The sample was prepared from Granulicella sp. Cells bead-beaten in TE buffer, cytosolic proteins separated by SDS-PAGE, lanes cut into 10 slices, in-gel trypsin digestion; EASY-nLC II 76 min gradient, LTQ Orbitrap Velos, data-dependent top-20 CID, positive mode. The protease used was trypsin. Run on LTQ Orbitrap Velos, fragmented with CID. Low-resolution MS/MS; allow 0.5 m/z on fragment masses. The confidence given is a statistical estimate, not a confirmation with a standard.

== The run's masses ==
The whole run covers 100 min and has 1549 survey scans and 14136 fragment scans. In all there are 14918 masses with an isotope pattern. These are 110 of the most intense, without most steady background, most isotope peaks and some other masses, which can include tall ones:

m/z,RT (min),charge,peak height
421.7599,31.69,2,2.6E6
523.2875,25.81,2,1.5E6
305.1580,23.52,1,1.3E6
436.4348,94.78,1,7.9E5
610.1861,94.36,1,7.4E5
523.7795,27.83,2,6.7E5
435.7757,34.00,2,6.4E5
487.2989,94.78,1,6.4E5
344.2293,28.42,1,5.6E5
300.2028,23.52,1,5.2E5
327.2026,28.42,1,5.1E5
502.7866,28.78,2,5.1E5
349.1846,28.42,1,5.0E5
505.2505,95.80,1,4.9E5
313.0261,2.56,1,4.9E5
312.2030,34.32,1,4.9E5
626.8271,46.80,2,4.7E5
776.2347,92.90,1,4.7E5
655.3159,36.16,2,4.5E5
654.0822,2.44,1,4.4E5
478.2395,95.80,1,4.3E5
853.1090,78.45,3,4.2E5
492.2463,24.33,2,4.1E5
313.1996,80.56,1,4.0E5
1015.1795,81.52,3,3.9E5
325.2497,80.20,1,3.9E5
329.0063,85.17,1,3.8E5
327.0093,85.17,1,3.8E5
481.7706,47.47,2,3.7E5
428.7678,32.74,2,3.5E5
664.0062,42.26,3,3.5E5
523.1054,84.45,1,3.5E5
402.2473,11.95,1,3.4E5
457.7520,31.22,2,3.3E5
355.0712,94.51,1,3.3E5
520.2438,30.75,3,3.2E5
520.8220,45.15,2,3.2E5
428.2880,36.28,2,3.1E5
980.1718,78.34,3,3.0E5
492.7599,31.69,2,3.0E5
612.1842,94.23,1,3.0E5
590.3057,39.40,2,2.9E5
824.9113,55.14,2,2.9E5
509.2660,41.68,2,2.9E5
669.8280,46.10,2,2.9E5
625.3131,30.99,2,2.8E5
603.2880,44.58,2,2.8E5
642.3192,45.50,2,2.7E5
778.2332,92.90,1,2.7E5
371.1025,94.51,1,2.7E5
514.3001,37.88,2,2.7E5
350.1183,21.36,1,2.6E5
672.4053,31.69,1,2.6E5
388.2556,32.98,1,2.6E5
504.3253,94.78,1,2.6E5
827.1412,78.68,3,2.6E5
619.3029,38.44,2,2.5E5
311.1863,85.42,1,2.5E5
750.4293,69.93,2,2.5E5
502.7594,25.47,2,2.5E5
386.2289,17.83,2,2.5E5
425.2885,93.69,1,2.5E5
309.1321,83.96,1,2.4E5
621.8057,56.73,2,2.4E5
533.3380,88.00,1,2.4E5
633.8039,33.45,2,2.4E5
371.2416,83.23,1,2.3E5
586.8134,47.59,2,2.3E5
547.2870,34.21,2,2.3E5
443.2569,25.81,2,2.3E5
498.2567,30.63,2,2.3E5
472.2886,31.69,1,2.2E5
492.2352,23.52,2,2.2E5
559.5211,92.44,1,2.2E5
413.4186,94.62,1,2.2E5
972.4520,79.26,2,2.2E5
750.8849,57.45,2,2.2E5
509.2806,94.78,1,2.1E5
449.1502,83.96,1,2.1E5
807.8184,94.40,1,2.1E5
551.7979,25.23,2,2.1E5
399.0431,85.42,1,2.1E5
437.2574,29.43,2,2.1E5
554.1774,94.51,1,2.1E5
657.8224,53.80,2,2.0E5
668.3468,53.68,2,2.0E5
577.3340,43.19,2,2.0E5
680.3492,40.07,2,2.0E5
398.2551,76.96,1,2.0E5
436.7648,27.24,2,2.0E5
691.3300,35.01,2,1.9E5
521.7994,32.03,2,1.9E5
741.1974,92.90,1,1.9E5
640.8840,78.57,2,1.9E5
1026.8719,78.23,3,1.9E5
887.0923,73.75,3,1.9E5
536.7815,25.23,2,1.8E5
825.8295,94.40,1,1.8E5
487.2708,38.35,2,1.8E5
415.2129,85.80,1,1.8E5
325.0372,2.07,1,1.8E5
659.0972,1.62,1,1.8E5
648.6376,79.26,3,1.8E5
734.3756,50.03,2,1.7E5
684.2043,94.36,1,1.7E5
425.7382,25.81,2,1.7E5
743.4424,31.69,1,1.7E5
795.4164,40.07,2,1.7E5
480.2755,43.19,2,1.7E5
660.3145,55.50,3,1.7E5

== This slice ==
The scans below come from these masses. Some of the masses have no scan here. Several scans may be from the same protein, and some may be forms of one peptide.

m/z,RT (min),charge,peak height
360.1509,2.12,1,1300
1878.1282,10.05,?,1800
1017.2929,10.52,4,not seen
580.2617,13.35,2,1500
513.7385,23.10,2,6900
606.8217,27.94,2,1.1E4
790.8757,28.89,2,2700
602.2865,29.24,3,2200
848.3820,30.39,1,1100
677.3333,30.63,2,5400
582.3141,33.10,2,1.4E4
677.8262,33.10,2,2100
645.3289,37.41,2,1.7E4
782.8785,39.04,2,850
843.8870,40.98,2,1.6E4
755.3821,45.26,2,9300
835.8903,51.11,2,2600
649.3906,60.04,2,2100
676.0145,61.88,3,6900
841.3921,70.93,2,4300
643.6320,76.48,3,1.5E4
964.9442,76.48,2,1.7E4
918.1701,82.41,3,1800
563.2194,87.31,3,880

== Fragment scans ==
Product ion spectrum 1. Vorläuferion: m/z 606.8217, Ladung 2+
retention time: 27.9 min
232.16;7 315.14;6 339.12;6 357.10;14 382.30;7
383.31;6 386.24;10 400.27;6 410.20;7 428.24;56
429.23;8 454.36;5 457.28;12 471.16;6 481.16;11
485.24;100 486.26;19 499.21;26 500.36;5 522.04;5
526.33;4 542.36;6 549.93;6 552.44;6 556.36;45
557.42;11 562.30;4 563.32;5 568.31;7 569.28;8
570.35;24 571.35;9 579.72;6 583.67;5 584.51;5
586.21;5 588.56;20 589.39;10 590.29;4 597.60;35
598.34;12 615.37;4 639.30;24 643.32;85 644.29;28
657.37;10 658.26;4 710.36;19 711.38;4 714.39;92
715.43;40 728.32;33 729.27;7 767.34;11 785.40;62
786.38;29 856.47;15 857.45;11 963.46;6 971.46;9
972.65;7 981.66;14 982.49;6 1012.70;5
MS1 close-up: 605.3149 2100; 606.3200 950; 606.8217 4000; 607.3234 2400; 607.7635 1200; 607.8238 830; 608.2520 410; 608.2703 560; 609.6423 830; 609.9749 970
Annotation: 232.16 -> y2 +GR | 485.24 -> y5 +GPV | 556.36 -> y6 +A | 643.32 -> y7 +S | 714.39 -> y8 +A | 785.40 -> y9 +A | 856.47 -> y10 +A | 971.46 -> y11 +D | 357.10 -> b4 | 499.21 -> b6 +AA | 570.35 -> b7 +A | 657.37 -> b8 +S | 728.32 -> b9 +A | 339.12 -> b4-H2O | 481.16 -> b6-H2O | 639.30 -> b8-H2O | 710.36 -> b9-H2O | 767.34 -> b10-H2O | 963.46 -> b12-H2O | 400.27 -> a5 | 471.16 -> a6 | 428.24 -> y4 or b5 | 597.60 -> prec-H2O 2+ | 500.36 -> b6 13C | 557.42 -> y6 13C | 571.35 -> b7 13C | 644.29 -> y7 13C | 658.26 -> b8 13C | 711.38 -> b9-H2O 13C | 715.43 -> y8 13C | 729.27 -> b9 13C | 786.38 -> y9 13C | 857.45 -> y10 13C
Likeliest peptide: LGADAAASAGPVGR
Estimated probability: 99%
Could also be: none found
Source protein: Ysc84 actin-binding domain-containing protein (GRAN_0296, A0A4Q0T5T7, Granulicella sibirica)

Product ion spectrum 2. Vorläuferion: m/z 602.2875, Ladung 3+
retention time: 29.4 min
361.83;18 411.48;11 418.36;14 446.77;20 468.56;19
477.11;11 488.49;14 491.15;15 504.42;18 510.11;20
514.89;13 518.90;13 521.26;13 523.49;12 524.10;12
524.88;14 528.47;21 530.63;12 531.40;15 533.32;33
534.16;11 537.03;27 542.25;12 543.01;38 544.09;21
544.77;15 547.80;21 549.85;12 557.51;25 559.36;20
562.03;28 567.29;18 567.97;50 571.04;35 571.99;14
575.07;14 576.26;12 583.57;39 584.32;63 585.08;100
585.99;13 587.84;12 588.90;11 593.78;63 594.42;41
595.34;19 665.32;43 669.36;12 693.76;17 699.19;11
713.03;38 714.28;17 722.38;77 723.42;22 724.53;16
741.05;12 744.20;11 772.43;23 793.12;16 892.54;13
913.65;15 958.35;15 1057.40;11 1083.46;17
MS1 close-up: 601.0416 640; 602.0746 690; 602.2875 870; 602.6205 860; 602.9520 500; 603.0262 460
Annotation: 537.03 -> y4 | 594.42 -> y5 +G | 665.32 -> y6 +A | 722.38 -> y7 +G | 418.36 -> y8 2+ +I | 892.54 -> y9 +G | 446.77 -> y9 2+ | 585.08 -> b6 | 713.03 -> b7 +Q | 1083.46 -> b11 | 542.25 -> b11 2+ | 571.04 -> b12 2+ +G | 510.11 -> b5-H2O | 533.32 -> b11-H2O 2+ | 585.99 -> b6 13C | 595.34 -> y5 13C | 723.42 -> y7 13C
Likeliest peptide: FN[Deamidated]AGHGQTVGIGAGQM[Oxidation]SR
Estimated probability: 70%
Could also be: FNAGHGQ[Deamidated]TVGIGAGQM[Oxidation]SR (25%)
The doubt is over which residue is modified.
Source protein: Bifunctional purine biosynthesis protein PurH (purH, A0A7W8E3X3, Granulicella aggregans)

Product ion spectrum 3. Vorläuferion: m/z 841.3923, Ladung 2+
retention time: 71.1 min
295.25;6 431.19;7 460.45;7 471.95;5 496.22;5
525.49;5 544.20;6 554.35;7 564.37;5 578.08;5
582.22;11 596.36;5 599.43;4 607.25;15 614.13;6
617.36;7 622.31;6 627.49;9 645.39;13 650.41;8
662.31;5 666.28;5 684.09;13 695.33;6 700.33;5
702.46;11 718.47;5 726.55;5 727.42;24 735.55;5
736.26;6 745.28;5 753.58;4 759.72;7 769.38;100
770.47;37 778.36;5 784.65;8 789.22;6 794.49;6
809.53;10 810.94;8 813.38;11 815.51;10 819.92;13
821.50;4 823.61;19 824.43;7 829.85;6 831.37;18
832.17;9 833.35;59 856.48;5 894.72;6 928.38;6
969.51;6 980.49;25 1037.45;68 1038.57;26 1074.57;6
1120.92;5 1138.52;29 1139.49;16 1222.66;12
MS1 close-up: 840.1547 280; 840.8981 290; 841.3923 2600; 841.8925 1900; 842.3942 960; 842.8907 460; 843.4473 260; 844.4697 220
Annotation: 460.45 -> y4 | 607.25 -> y5 +M[Oxidation] | 736.26 -> y6 +E | 833.35 -> y7 +P | 980.49 -> y8 +F | 1037.45 -> y9 +G | 1138.52 -> y10 +T | 684.09 -> y12 2+ +DL | 727.42 -> y13 2+ +S | 431.19 -> b4 | 544.20 -> b5 +L | 645.39 -> b6 +T | 702.46 -> b7 +G | 1222.66 -> b11 | 815.51 -> y7-H2O | 627.49 -> b6-H2O | 831.37 -> b8-H2O | 928.38 -> b9-H2O | 1038.57 -> y9 13C | 1139.49 -> y10 13C
Likeliest peptide: DISDLTGFPEM[Oxidation]LDGR
Estimated probability: 99%
Could also be: none found
Source protein: Bifunctional purine biosynthesis protein PurH (purH, A0A7W8E3X3, Granulicella aggregans)

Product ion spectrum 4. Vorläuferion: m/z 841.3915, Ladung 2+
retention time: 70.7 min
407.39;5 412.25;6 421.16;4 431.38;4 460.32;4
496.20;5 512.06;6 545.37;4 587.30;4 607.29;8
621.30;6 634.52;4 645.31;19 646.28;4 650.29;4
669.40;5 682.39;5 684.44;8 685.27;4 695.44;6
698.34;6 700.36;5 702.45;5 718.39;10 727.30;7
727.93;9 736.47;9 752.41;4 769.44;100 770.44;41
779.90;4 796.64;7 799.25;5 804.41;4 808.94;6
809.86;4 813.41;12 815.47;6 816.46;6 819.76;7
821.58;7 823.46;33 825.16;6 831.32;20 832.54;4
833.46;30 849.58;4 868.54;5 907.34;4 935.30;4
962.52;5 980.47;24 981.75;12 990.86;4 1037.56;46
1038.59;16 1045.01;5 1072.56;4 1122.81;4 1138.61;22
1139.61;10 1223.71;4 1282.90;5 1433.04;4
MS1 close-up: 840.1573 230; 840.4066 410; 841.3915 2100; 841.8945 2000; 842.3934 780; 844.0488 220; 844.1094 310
Same precursor as scan 3 and at about the same time. Recurring here: that scan's b7, y4, y5, y6, y7, y8, y9 and y10.
Annotation: 460.32 -> y4 | 607.29 -> y5 +M[Oxidation] | 736.47 -> y6 +E | 833.46 -> y7 +P | 980.47 -> y8 +F | 1037.56 -> y9 +G | 1138.61 -> y10 +T | 431.38 -> b4 | 645.31 -> b6 +LT | 702.45 -> b7 +G | 849.58 -> b8 +F | 718.39 -> y6-H2O | 815.47 -> y7-H2O | 816.46 -> y7-NH3 | 962.52 -> y8-H2O | 684.44 -> b7-H2O | 831.32 -> b8-H2O | 646.28 -> b6 13C | 685.27 -> b7-H2O 13C | 1038.59 -> y9 13C | 1139.61 -> y10 13C
Likeliest peptide: DISDLTGFPEM[Oxidation]LDGR
Estimated probability: 99%
Could also be: none found
Source protein: Bifunctional purine biosynthesis protein PurH (purH, A0A7W8E3X3, Granulicella aggregans)

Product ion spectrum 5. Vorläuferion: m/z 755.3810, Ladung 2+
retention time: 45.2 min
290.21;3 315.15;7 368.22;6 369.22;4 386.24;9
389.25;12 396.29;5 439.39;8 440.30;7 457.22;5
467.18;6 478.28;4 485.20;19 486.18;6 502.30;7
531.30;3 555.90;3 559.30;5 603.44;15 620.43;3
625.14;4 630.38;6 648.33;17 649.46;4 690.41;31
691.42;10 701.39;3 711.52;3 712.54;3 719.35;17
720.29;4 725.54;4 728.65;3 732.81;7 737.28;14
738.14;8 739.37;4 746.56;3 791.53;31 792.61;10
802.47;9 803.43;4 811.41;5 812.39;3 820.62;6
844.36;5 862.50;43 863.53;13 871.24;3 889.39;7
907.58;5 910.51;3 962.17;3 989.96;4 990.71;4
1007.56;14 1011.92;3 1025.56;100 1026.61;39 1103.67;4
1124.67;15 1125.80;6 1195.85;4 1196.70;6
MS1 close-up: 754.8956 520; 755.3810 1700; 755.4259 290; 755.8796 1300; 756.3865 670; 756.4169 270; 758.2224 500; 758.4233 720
Annotation: 290.21 -> y2 +DR | 389.25 -> y3 +V | 502.30 -> y4 +I | 603.44 -> y5 +T | 690.41 -> y6 +S | 791.53 -> y7 +T | 396.29 -> y7 2+ | 862.50 -> y8 +A | 1025.56 -> y9 +Y | 1124.67 -> y10 +V | 315.15 -> b4 | 386.24 -> b5 +A | 485.20 -> b6 +V | 648.33 -> b7 +Y | 719.35 -> b8 +A | 907.58 -> b10 +TS | 1007.56 -> y9-H2O | 368.22 -> b5-H2O | 467.18 -> b6-H2O | 630.38 -> b7-H2O | 701.39 -> b8-H2O | 802.47 -> b9-H2O | 889.39 -> b10-H2O | 1103.67 -> b12-H2O | 457.22 -> a6 | 746.56 -> prec-H2O 2+ | 486.18 -> b6 13C | 649.46 -> b7 13C | 691.42 -> y6 13C | 720.29 -> b8 13C | 792.61 -> y7 13C | 803.43 -> b9-H2O 13C | 863.53 -> y8 13C | 1026.61 -> y9 13C | 1125.80 -> y10 13C
Likeliest peptide: AGADAVYATSTIVDR
Estimated probability: 99%
Could also be: none found
Source protein: Elongation factor G (fusA, A0A7W7ZAA4, Granulicella aggregans)

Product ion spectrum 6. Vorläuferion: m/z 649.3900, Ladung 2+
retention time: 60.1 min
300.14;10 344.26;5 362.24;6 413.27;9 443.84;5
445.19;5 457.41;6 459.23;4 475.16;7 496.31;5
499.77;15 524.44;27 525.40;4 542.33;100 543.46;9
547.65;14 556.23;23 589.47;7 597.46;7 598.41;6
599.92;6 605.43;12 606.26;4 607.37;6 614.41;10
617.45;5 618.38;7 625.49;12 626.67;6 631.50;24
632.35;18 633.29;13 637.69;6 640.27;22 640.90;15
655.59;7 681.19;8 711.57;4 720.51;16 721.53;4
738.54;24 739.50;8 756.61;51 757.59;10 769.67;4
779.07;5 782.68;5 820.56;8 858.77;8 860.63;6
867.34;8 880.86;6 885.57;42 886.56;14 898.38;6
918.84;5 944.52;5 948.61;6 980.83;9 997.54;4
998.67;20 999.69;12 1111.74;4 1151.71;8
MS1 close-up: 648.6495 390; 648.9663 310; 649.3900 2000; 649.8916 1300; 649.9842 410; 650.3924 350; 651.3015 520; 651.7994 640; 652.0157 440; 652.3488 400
Annotation: 445.19 -> y4 | 542.33 -> y5 +P | 655.59 -> y6 +L | 885.57 -> y8 +E[Methyl]S | 998.67 -> y9 +L | 499.77 -> y9 2+ | 1111.74 -> y10 +I | 300.14 -> b3 +SVI | 413.27 -> b4 +L | 556.23 -> b5 +E[Methyl] | 756.61 -> b7 +SL | 1151.71 -> b11 | 524.44 -> y5-H2O | 625.49 -> b6-H2O | 738.54 -> b7-H2O | 948.61 -> b9-H2O | 640.27 -> prec-H2O 2+ | 543.46 -> y5 13C | 626.67 -> b6-H2O 13C | 739.50 -> b7-H2O 13C | 757.59 -> b7 13C | 886.56 -> y8 13C | 999.69 -> y9 13C
Likeliest peptide: SVILE[Methyl]SLPLGQK
Estimated probability: 90%
Could also be: none found
Source protein: Argininosuccinate synthase (HDF16_002480, A0A7W7ZD85, Granulicella aggregans)

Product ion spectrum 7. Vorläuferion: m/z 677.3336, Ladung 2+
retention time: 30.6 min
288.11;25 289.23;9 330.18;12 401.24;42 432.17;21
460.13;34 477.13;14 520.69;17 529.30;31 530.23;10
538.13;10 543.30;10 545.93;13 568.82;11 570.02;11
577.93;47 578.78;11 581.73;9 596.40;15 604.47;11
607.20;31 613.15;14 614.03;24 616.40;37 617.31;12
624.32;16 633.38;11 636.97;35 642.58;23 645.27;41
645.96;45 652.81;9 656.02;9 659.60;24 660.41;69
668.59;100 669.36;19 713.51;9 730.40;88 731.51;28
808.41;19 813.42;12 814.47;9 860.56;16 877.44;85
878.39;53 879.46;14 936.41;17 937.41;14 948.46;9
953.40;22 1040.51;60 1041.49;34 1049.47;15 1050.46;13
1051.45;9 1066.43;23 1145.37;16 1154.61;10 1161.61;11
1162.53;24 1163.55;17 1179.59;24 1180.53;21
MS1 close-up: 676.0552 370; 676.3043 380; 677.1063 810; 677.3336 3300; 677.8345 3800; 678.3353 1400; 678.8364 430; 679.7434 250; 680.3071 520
Annotation: 288.11 -> y2 +IR | 401.24 -> y3 +L | 529.30 -> y4 +Q | 616.40 -> y5 +S | 730.40 -> y6 +N | 877.44 -> y7 +M[Oxidation] | 1040.51 -> y8 +Y | 1154.61 -> y9 +N | 577.93 -> y9 2+ | 477.13 -> b5 | 624.32 -> b6 +M[Oxidation] | 953.40 -> b9 +NSQ | 1066.43 -> b10 +L | 1179.59 -> b11 +I | 460.13 -> b5-NH3 | 607.20 -> b6-NH3 | 936.41 -> b9-NH3 | 1049.47 -> b10-NH3 | 1161.61 -> b11-H2O | 1162.53 -> b11-NH3 | 668.59 -> prec-H2O 2+ | 530.23 -> y4 13C | 617.31 -> y5 13C | 731.51 -> y6 13C | 878.39 -> y7 13C | 1041.49 -> y8 13C | 1050.46 -> b10-NH3 13C | 1163.55 -> b11-NH3 13C | 1180.53 -> b11 13C
Likeliest peptide: AGANYM[Oxidation]NSQLIR
Estimated probability: 99%
Could also be: none found
Source protein: Branched-chain-amino-acid aminotransferase (ilvE, A0A7W7ZEU3, Granulicella aggregans)

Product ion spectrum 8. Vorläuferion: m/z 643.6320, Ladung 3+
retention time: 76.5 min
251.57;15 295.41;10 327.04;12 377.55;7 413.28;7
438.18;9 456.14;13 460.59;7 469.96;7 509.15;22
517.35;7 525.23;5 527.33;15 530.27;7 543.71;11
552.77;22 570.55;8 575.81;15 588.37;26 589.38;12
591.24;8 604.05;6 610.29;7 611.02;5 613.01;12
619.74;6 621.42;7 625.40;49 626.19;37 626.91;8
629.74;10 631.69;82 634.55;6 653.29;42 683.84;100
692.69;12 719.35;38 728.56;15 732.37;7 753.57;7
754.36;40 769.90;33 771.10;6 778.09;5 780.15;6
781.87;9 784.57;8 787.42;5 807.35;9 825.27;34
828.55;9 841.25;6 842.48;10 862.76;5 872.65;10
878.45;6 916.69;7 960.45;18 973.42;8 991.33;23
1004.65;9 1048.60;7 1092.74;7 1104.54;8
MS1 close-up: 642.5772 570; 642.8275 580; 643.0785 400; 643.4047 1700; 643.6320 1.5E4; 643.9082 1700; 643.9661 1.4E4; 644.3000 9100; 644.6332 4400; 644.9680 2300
Annotation: 653.29 -> y5 | 754.36 -> y6 +T | 825.27 -> y7 +A | 413.28 -> y7 2+ | 469.96 -> y8 2+ +I | 728.56 -> y13 2+ | 807.35 -> b7 | 878.45 -> b8 +A | 991.33 -> b9 +L | 1104.54 -> b10 +I | 588.37 -> b11 2+ +A | 769.90 -> y14-H2O 2+ | 456.14 -> b4-H2O | 527.33 -> b5-H2O | 973.42 -> b9-H2O | 552.77 -> b10 2+ or y10-H2O 2+
Likeliest peptide: EGWTAFDALIATPDM[Oxidation]M[Oxidation]K
Estimated probability: 98%
Could also be: none found
Source protein: Large ribosomal subunit protein uL1 (rplA, A0A4Q0T3A1, Granulicella sibirica)

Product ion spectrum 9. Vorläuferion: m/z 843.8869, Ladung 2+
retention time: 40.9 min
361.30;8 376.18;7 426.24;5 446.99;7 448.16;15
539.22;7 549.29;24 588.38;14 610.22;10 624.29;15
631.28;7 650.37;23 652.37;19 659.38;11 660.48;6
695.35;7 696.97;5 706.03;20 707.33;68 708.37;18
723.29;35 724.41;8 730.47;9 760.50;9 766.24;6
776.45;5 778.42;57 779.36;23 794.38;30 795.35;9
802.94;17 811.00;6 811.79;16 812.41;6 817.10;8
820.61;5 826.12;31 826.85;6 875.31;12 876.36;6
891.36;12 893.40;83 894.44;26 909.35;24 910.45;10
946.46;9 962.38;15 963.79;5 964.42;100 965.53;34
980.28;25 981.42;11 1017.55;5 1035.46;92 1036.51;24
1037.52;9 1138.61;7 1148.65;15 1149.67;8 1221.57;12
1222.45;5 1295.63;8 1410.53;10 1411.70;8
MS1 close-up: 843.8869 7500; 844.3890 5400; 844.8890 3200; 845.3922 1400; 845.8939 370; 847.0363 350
Annotation: none made
Likeliest peptide: unknown

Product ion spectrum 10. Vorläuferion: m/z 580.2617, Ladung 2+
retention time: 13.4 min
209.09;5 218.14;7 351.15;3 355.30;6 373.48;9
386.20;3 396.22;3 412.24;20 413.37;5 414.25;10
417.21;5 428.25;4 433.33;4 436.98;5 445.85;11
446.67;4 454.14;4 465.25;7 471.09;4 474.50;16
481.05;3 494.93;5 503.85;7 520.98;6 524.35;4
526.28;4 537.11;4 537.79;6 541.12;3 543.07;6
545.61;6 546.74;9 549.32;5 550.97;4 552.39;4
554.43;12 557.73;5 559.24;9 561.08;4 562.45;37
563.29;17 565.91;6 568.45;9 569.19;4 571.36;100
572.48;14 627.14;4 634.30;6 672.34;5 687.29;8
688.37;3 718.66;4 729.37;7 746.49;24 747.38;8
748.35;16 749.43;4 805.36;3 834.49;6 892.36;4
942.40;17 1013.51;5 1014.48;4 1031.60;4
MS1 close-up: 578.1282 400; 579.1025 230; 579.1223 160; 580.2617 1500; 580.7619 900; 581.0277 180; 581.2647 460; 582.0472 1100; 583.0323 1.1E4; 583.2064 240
Annotation: 218.14 -> y2 +AK | 355.30 -> y3 +H | 412.24 -> y4 +G | 746.49 -> y7 +GNY | 417.21 -> y8 2+ +S | 445.85 -> y9 2+ +G | 474.50 -> y10 2+ +G | 414.25 -> b5 | 748.35 -> b8 +GNY | 805.36 -> b9 +G | 942.40 -> b10 +H | 1013.51 -> b11 +A | 672.34 -> y6-NH3 | 729.37 -> y7-NH3 | 396.22 -> b5-H2O | 454.14 -> b6-NH3 | 386.20 -> a5 | 571.36 -> prec-H2O 2+ | 413.37 -> y4 13C | 747.38 -> y7 13C | 749.43 -> b8 13C | 1014.48 -> b11 13C
Likeliest peptide: [Gln->pyro-Glu]-QTGGSGNYGHAK
Estimated probability: 99%
Could also be: none found
Source protein: a variant or close relative of Elongation factor G (fusA, A0A7W7ZAA4, Granulicella aggregans)

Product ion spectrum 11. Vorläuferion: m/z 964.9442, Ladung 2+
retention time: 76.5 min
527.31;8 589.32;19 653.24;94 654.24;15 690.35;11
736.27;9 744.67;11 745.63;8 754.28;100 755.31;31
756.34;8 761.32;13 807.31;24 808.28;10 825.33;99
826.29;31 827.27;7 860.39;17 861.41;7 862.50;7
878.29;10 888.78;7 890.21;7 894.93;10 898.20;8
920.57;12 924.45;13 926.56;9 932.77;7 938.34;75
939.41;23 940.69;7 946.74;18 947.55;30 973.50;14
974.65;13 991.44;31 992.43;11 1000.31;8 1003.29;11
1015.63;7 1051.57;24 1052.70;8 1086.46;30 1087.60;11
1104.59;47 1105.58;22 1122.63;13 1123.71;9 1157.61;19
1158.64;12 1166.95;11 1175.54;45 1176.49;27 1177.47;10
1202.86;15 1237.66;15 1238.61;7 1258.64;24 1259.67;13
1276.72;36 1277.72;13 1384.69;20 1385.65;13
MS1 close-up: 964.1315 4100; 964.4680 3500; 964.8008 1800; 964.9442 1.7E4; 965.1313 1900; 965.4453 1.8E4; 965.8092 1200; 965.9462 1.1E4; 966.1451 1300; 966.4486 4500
Same neutral mass as scan 8, at another charge and at about the same time. Recurring here: scan 8's b7, b8, b9, b10, y5, y6 and y7.
Annotation: 653.24 -> y5 | 754.28 -> y6 +T | 825.33 -> y7 +A | 938.34 -> y8 +I | 1051.57 -> y9 +L | 1122.63 -> y10 +A | 1237.66 -> y11 +D | 1384.69 -> y12 +F | 807.31 -> b7 | 878.29 -> b8 +A | 991.44 -> b9 +L | 1104.59 -> b10 +I | 1175.54 -> b11 +A | 1276.72 -> b12 +T | 736.27 -> y6-H2O | 527.31 -> b5-H2O | 860.39 -> b8-H2O | 973.50 -> b9-H2O | 1086.46 -> b10-H2O | 1157.61 -> b11-H2O | 1258.64 -> b12-H2O | 654.24 -> y5 13C | 755.31 -> y6 13C | 826.29 -> y7 13C | 861.41 -> b8-H2O 13C | 939.41 -> y8 13C | 992.43 -> b9 13C | 1052.70 -> y9 13C | 1087.60 -> b10-H2O 13C | 1105.58 -> b10 13C | 1123.71 -> y10 13C | 1158.64 -> b11-H2O 13C | 1176.49 -> b11 13C | 1238.61 -> y11 13C | 1259.67 -> b12-H2O 13C | 1277.72 -> b12 13C | 1385.65 -> y12 13C
Likeliest peptide: EGWTAFDALIATPDM[Oxidation]M[Oxidation]K
Estimated probability: 98%
Could also be: none found
Source protein: Large ribosomal subunit protein uL1 (rplA, A0A4Q0T3A1, Granulicella sibirica)

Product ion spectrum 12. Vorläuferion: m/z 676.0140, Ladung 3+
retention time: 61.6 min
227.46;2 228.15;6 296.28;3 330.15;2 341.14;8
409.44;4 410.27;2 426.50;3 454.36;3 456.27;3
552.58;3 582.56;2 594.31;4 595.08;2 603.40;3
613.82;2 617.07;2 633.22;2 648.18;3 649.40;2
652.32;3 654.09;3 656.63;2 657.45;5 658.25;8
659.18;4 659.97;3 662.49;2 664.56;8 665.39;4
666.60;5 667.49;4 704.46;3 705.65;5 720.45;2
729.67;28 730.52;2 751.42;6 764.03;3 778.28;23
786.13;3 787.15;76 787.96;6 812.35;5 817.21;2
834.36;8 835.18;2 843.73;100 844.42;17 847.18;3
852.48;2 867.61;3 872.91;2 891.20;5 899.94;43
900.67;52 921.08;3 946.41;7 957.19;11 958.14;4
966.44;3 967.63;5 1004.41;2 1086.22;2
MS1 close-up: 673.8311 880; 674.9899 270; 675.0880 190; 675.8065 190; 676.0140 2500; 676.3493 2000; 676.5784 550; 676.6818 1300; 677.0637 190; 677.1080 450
Annotation: 603.40 -> y5 | 704.46 -> y6 +T | 966.44 -> y8 +DF | 729.67 -> y13 2+ | 787.15 -> y14 2+ +D | 843.73 -> y15 2+ +I | 899.94 -> y16 2+ +I | 957.19 -> y17 2+ +N | 228.15 -> b2 +IN | 341.14 -> b3 +I | 454.36 -> b4 +I | 652.32 -> b6-H2O | 778.28 -> y14-H2O 2+ or y14-NH3 2+
Likeliest peptide: INIIDTPGHVDFTAEVER
Estimated probability: 99%
Could also be: none found
Source protein: Elongation factor G (fusA, A0A7W7ZAA4, Granulicella aggregans)

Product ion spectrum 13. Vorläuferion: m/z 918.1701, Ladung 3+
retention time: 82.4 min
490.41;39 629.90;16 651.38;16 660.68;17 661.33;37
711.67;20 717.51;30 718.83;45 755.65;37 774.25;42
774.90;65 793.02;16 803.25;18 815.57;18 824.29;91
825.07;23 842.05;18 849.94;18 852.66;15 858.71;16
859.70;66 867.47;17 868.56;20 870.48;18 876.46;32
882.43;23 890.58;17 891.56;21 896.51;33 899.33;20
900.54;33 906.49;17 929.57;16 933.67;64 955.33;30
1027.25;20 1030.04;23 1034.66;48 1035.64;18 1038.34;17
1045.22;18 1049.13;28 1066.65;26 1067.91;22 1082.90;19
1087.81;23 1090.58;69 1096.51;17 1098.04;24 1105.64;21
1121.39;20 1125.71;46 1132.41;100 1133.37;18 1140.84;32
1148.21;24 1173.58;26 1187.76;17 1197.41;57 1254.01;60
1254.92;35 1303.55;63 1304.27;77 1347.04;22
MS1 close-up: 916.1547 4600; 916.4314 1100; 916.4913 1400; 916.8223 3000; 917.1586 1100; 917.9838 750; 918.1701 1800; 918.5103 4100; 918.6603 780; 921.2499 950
Annotation: none made
Likeliest peptide: unassigned

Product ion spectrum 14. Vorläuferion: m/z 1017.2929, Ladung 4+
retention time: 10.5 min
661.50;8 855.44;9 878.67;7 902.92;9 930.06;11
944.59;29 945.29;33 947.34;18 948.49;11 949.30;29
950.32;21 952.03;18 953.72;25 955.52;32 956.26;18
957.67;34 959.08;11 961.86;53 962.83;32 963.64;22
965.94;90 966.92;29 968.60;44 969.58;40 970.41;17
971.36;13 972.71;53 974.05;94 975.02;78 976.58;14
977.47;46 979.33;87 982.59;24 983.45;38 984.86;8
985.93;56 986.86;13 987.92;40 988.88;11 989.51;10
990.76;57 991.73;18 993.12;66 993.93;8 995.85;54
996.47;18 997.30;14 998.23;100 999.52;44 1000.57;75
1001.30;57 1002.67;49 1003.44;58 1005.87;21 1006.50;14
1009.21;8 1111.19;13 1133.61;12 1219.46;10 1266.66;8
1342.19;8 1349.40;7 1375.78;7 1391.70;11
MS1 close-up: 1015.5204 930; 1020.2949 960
Annotation: none made
Likeliest peptide: no peptide assigned

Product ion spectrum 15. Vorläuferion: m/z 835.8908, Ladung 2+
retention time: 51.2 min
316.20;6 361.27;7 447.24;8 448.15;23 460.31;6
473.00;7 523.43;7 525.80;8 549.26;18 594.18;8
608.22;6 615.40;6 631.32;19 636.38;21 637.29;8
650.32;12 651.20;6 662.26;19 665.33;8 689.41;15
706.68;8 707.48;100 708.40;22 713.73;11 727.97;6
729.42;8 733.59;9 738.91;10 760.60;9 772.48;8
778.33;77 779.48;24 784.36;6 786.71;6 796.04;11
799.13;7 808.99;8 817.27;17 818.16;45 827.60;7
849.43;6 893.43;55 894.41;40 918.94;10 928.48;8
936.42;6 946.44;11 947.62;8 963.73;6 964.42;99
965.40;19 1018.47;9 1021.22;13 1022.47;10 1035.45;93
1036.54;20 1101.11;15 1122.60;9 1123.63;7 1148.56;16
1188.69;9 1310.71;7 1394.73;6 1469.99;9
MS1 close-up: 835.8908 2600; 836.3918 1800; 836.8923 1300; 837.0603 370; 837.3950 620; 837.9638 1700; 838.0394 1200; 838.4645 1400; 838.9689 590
Annotation: none made
Likeliest peptide: unidentified

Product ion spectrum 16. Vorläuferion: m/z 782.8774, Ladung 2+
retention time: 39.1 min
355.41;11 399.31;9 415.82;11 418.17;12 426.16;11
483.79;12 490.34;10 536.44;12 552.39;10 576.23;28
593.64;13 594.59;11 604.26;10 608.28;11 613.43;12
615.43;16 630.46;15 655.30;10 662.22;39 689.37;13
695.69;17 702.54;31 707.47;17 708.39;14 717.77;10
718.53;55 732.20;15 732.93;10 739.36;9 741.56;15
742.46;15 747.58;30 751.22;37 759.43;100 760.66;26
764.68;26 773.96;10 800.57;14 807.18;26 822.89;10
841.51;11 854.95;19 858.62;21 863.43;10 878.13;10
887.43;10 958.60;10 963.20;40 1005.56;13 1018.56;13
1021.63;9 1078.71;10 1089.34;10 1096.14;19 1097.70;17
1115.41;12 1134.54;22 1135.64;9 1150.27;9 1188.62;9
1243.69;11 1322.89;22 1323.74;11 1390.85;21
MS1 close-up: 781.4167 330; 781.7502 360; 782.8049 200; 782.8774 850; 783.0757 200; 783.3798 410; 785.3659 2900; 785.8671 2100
Annotation: 702.54 -> y6 | 759.43 -> y7 +G | 858.62 -> y8 +V | 1005.56 -> y9 +M[Oxidation] | 1134.54 -> y10 +E | 1322.89 -> y12 +GM | 662.22 -> y12 2+ | 707.47 -> b6 | 863.43 -> b8 +VG | 1078.71 -> b10 +NT | 1390.85 -> b13 +QAI | 741.56 -> y7-H2O | 689.37 -> b6-H2O | 1188.62 -> b11-H2O | 773.96 -> prec-H2O 2+ | 1135.64 -> y10 13C | 1323.74 -> y12 13C
Likeliest peptide: IEGMEM[Oxidation]VGNTQAIR
Estimated probability: 95%
Could also be: none found
Source protein: Elongation factor G (fusA, A0A7W7ZAA4, Granulicella aggregans)

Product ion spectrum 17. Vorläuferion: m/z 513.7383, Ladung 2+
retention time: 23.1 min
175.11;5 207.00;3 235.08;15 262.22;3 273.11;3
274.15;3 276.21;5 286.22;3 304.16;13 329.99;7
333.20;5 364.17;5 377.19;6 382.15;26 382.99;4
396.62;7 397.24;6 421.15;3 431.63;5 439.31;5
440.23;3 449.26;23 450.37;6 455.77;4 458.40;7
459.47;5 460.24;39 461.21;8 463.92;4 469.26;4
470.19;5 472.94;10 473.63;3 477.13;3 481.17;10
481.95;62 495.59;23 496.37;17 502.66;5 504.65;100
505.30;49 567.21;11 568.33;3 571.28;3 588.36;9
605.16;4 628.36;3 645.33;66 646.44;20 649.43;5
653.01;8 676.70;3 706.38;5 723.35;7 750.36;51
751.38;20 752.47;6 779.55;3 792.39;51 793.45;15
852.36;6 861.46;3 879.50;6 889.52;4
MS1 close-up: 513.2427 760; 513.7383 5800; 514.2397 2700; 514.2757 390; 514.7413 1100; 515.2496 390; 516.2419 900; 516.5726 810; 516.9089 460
Annotation: 175.11 -> y1 +R | 304.16 -> y2 +E | 460.24 -> y4 +GV | 588.36 -> y5 +Q | 645.33 -> y6 +G | 792.39 -> y7 +F | 879.50 -> y8 +S | 235.08 -> b2 +M[Oxidation]S | 382.15 -> b3 +F | 439.31 -> b4 +G | 567.21 -> b5 +Q | 723.35 -> b7 +GV | 852.36 -> b8 +E | 571.28 -> y5-NH3 | 628.36 -> y6-NH3 | 861.46 -> y8-H2O | 364.17 -> b3-H2O | 421.15 -> b4-H2O | 706.38 -> b7-NH3 | 207.00 -> a2 | 504.65 -> prec-H2O 2+ | 382.99 -> b3 13C | 461.21 -> y4 13C | 568.33 -> b5 13C | 646.44 -> y6 13C | 793.45 -> y7 13C
Likeliest peptide: M[Oxidation]SFGQGVER
Estimated probability: 99%
Could also be: none found
Source protein: Large ribosomal subunit protein bL19 (rplS, A0A4V1L588, Granulicella sibirica)

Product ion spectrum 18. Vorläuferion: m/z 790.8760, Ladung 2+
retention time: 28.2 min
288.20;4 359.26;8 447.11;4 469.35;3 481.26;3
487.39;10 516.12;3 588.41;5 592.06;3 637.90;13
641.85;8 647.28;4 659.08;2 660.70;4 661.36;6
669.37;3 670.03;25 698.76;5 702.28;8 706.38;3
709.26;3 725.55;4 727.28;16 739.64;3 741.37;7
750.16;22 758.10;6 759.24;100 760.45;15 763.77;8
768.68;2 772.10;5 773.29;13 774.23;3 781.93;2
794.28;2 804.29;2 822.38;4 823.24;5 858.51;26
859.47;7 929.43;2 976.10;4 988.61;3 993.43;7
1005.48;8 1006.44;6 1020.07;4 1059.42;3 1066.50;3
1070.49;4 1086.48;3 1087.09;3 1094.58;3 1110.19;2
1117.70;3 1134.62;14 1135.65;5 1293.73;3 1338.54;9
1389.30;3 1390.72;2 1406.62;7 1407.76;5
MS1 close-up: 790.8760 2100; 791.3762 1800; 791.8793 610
Relative to scan 16, this peptide measures about 16.00 Da heavier. The peaks in common include scan 16's y6, y7, y8, y9 and y10. Shifted by that mass, divided by the ion's charge: that scan's b10 to 1094.58, b13 to 1406.62, y12 to 1338.54, y12 2+ to 670.03.
Annotation: 288.20 -> y2 +IR | 359.26 -> y3 +A | 487.39 -> y4 +Q | 588.41 -> y5 +T | 702.28 -> y6 +N | 759.24 -> y7 +G | 858.51 -> y8 +V | 1005.48 -> y9 +M[Oxidation] | 1134.62 -> y10 +E | 1338.54 -> y12 +GM[Oxidation] | 670.03 -> y12 2+ | 447.11 -> b4 | 822.38 -> b7 +EM[Oxidation]V | 993.43 -> b9 +GN | 1094.58 -> b10 +T | 1406.62 -> b13 +QAI | 469.35 -> y4-H2O | 741.37 -> y7-H2O | 804.29 -> b7-H2O | 1066.50 -> a10 | 781.93 -> prec-H2O 2+ | 859.47 -> y8 13C | 1006.44 -> y9 13C | 1135.65 -> y10 13C | 1407.76 -> b13 13C
Likeliest peptide: IEGM[Oxidation]EM[Oxidation]VGNTQAIR
Estimated probability: 99%
Could also be: none found
Source protein: Elongation factor G (fusA, A0A7W7ZAA4, Granulicella aggregans)

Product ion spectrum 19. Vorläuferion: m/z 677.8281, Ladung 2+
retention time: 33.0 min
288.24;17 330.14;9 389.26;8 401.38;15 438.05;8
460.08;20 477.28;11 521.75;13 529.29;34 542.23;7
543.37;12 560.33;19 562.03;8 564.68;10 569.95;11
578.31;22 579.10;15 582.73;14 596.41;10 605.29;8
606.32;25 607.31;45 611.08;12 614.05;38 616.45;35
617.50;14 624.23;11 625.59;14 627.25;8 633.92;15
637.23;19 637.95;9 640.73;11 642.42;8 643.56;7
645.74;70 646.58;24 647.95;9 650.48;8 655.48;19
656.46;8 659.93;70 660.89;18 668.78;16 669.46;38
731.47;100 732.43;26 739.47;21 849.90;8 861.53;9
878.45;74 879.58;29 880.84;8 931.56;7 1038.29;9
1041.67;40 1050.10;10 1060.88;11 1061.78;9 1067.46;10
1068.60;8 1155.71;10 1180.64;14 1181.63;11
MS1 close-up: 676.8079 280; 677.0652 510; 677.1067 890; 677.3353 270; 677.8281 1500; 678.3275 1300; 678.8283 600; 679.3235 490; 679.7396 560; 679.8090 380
Relative to scan 7, this peptide measures about 0.99 Da heavier. Shared peaks include scan 7's b5, b6, y2, y3, y4, y5 and y9 2+.
Annotation: 288.24 -> y2 +IR | 401.38 -> y3 +L | 529.29 -> y4 +Q | 616.45 -> y5 +S | 731.47 -> y6 +N[Deamidated] | 878.45 -> y7 +M[Oxidation] | 1041.67 -> y8 +Y | 1155.71 -> y9 +N | 578.31 -> y9 2+ | 614.05 -> y10 2+ +A | 642.42 -> y11 2+ +G | 477.28 -> b5 | 624.23 -> b6 +M[Oxidation] | 739.47 -> b7 +N[Deamidated] | 1067.46 -> b10 +SQL | 1180.64 -> b11 +I | 606.32 -> b6-H2O | 607.31 -> b6-NH3 | 668.78 -> prec-H2O 2+ | 617.50 -> y5 13C | 732.43 -> y6 13C | 879.58 -> y7 13C | 1068.60 -> b10 13C | 1181.63 -> b11 13C
Likeliest peptide: AGANYM[Oxidation]N[Deamidated]SQLIR
Estimated probability: 98%
Could also be: none found
Source protein: Branched-chain-amino-acid aminotransferase (ilvE, A0A7W7ZEU3, Granulicella aggregans)

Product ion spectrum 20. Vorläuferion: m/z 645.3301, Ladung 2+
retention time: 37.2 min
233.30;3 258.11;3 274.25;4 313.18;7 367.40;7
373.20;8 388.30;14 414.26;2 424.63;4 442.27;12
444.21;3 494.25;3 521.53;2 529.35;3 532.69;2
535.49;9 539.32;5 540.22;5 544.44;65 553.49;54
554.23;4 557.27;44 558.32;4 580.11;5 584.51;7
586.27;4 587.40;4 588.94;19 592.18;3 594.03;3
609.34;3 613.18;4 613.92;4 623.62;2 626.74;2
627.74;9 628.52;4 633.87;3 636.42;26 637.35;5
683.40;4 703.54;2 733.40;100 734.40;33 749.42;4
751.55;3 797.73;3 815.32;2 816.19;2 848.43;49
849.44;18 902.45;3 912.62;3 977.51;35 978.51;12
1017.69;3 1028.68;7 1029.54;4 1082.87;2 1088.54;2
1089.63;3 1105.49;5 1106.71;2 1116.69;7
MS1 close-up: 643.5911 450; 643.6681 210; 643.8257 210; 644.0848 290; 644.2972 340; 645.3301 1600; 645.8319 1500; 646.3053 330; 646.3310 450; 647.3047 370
Annotation: 274.25 -> y2 +VR | 388.30 -> y3 +N | 535.49 -> y4 +F | 733.40 -> y6 +PT | 848.43 -> y7 +D | 977.51 -> y8 +E | 1105.49 -> y9 +Q | 553.49 -> y9 2+ | 588.94 -> y10 2+ +A | 313.18 -> b3 +LAQ | 442.27 -> b4 +E | 557.27 -> b5 +D | 902.45 -> b8 +PTF | 1088.54 -> y9-NH3 | 544.44 -> y9-H2O 2+ | 539.32 -> b5-H2O | 540.22 -> b5-NH3 | 414.26 -> a4 | 558.32 -> b5 13C | 734.40 -> y6 13C | 849.44 -> y7 13C | 978.51 -> y8 13C
Likeliest peptide: LAQEDPTFNVR
Estimated probability: 99%
Could also be: none found
Source protein: Elongation factor G (fusA, A0A7W7ZAA4, Granulicella aggregans)

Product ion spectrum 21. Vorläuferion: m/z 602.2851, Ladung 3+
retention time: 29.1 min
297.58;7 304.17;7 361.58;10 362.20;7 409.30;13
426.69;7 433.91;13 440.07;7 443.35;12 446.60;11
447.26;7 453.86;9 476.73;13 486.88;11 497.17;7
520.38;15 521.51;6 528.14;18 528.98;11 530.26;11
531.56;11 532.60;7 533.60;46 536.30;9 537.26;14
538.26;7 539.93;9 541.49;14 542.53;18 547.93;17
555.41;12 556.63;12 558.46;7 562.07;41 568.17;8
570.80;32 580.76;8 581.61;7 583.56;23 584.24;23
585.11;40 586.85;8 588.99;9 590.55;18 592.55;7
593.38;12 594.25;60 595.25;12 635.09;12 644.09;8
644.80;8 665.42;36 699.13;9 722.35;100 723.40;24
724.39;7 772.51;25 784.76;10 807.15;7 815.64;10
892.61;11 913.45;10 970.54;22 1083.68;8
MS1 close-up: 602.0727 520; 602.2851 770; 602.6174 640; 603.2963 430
Annotation: 409.30 -> y3 +M[Oxidation]SR | 537.26 -> y4 +Q | 594.25 -> y5 +G | 297.58 -> y5 2+ | 665.42 -> y6 +A | 722.35 -> y7 +G | 892.61 -> y9 +GI | 446.60 -> y9 2+ | 528.14 -> b5 | 585.11 -> b6 +G | 913.45 -> b9 +QTV | 970.54 -> b10 +G | 1083.68 -> b11 +I | 542.53 -> b11 2+ | 570.80 -> b12 2+ +G | 635.09 -> b14 2+ +AG | 568.17 -> b6-NH3 | 562.07 -> b12-H2O 2+ | 699.13 -> b15 2+ or y14-H2O 2+ | 538.26 -> y4 13C | 595.25 -> y5 13C | 723.40 -> y7 13C
Likeliest peptide: FN[Deamidated]AGHGQTVGIGAGQM[Oxidation]SR
Estimated probability: 75%
Could also be: FNAGHGQ[Deamidated]TVGIGAGQM[Oxidation]SR (20%)
The doubt is over which residue is modified.
Source protein: Bifunctional purine biosynthesis protein PurH (purH, A0A7W8E3X3, Granulicella aggregans)

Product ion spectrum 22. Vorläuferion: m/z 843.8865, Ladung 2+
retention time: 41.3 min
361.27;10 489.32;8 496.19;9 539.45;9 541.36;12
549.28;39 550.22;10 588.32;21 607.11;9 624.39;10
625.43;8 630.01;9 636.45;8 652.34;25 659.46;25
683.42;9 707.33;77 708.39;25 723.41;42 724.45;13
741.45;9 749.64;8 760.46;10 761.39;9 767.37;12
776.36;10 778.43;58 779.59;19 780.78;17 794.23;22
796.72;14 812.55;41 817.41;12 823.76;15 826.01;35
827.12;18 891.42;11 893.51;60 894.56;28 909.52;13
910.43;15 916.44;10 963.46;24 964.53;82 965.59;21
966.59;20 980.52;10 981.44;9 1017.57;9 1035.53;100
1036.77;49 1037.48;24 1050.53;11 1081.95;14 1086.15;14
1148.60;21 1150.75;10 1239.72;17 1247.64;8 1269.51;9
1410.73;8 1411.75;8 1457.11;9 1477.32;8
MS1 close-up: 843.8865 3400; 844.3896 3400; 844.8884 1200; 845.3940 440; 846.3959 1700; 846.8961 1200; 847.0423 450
Annotation: none made
Likeliest peptide: no confident match

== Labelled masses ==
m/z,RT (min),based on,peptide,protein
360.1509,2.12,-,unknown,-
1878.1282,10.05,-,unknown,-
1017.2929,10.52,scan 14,unknown,-
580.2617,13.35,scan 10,[Gln->pyro-Glu]-QTGGSGNYGHAK,a variant or close relative of fusA
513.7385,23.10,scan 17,M[Oxidation]SFGQGVER,rplS
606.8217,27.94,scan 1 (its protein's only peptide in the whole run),LGADAAASAGPVGR,Ysc84 actin-binding domain-containing protein (A0A4Q0T5T7) (rests on one peptide)
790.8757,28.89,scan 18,IEGM[Oxidation]EM[Oxidation]VGNTQAIR,fusA
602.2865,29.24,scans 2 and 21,FN[Deamidated]AGHGQTVGIGAGQM[Oxidation]SR (site uncertain),purH
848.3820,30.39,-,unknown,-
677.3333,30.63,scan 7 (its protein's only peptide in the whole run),AGANYM[Oxidation]NSQLIR,ilvE (rests on one peptide)
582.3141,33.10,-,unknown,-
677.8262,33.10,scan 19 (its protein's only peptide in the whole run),AGANYM[Oxidation]N[Deamidated]SQLIR,ilvE (rests on one peptide)
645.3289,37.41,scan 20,LAQEDPTFNVR,fusA
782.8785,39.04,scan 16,IEGMEM[Oxidation]VGNTQAIR,fusA
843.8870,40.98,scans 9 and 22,unknown,-
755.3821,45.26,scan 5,AGADAVYATSTIVDR,fusA
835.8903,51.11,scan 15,unknown,-
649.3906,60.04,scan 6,SVILE[Methyl]SLPLGQK,Argininosuccinate synthase (A0A7W7ZD85)
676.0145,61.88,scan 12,INIIDTPGHVDFTAEVER,fusA
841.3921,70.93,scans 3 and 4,DISDLTGFPEM[Oxidation]LDGR,purH
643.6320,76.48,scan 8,EGWTAFDALIATPDM[Oxidation]M[Oxidation]K,rplA
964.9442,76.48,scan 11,EGWTAFDALIATPDM[Oxidation]M[Oxidation]K,rplA
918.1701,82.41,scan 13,unknown,-
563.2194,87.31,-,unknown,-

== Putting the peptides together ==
- Scans 2, 3, 4 and 21: 2 peptides of Bifunctional purine biosynthesis protein PurH (purH, A0A7W8E3X3, Granulicella aggregans). These scans cover residues 66-80 and 451-468 of its 545 residues.
- Scans 5, 10, 12, 16, 18 and 20: 5 peptides of Elongation factor G (fusA, A0A7W7ZAA4, Granulicella aggregans) or of its close relatives.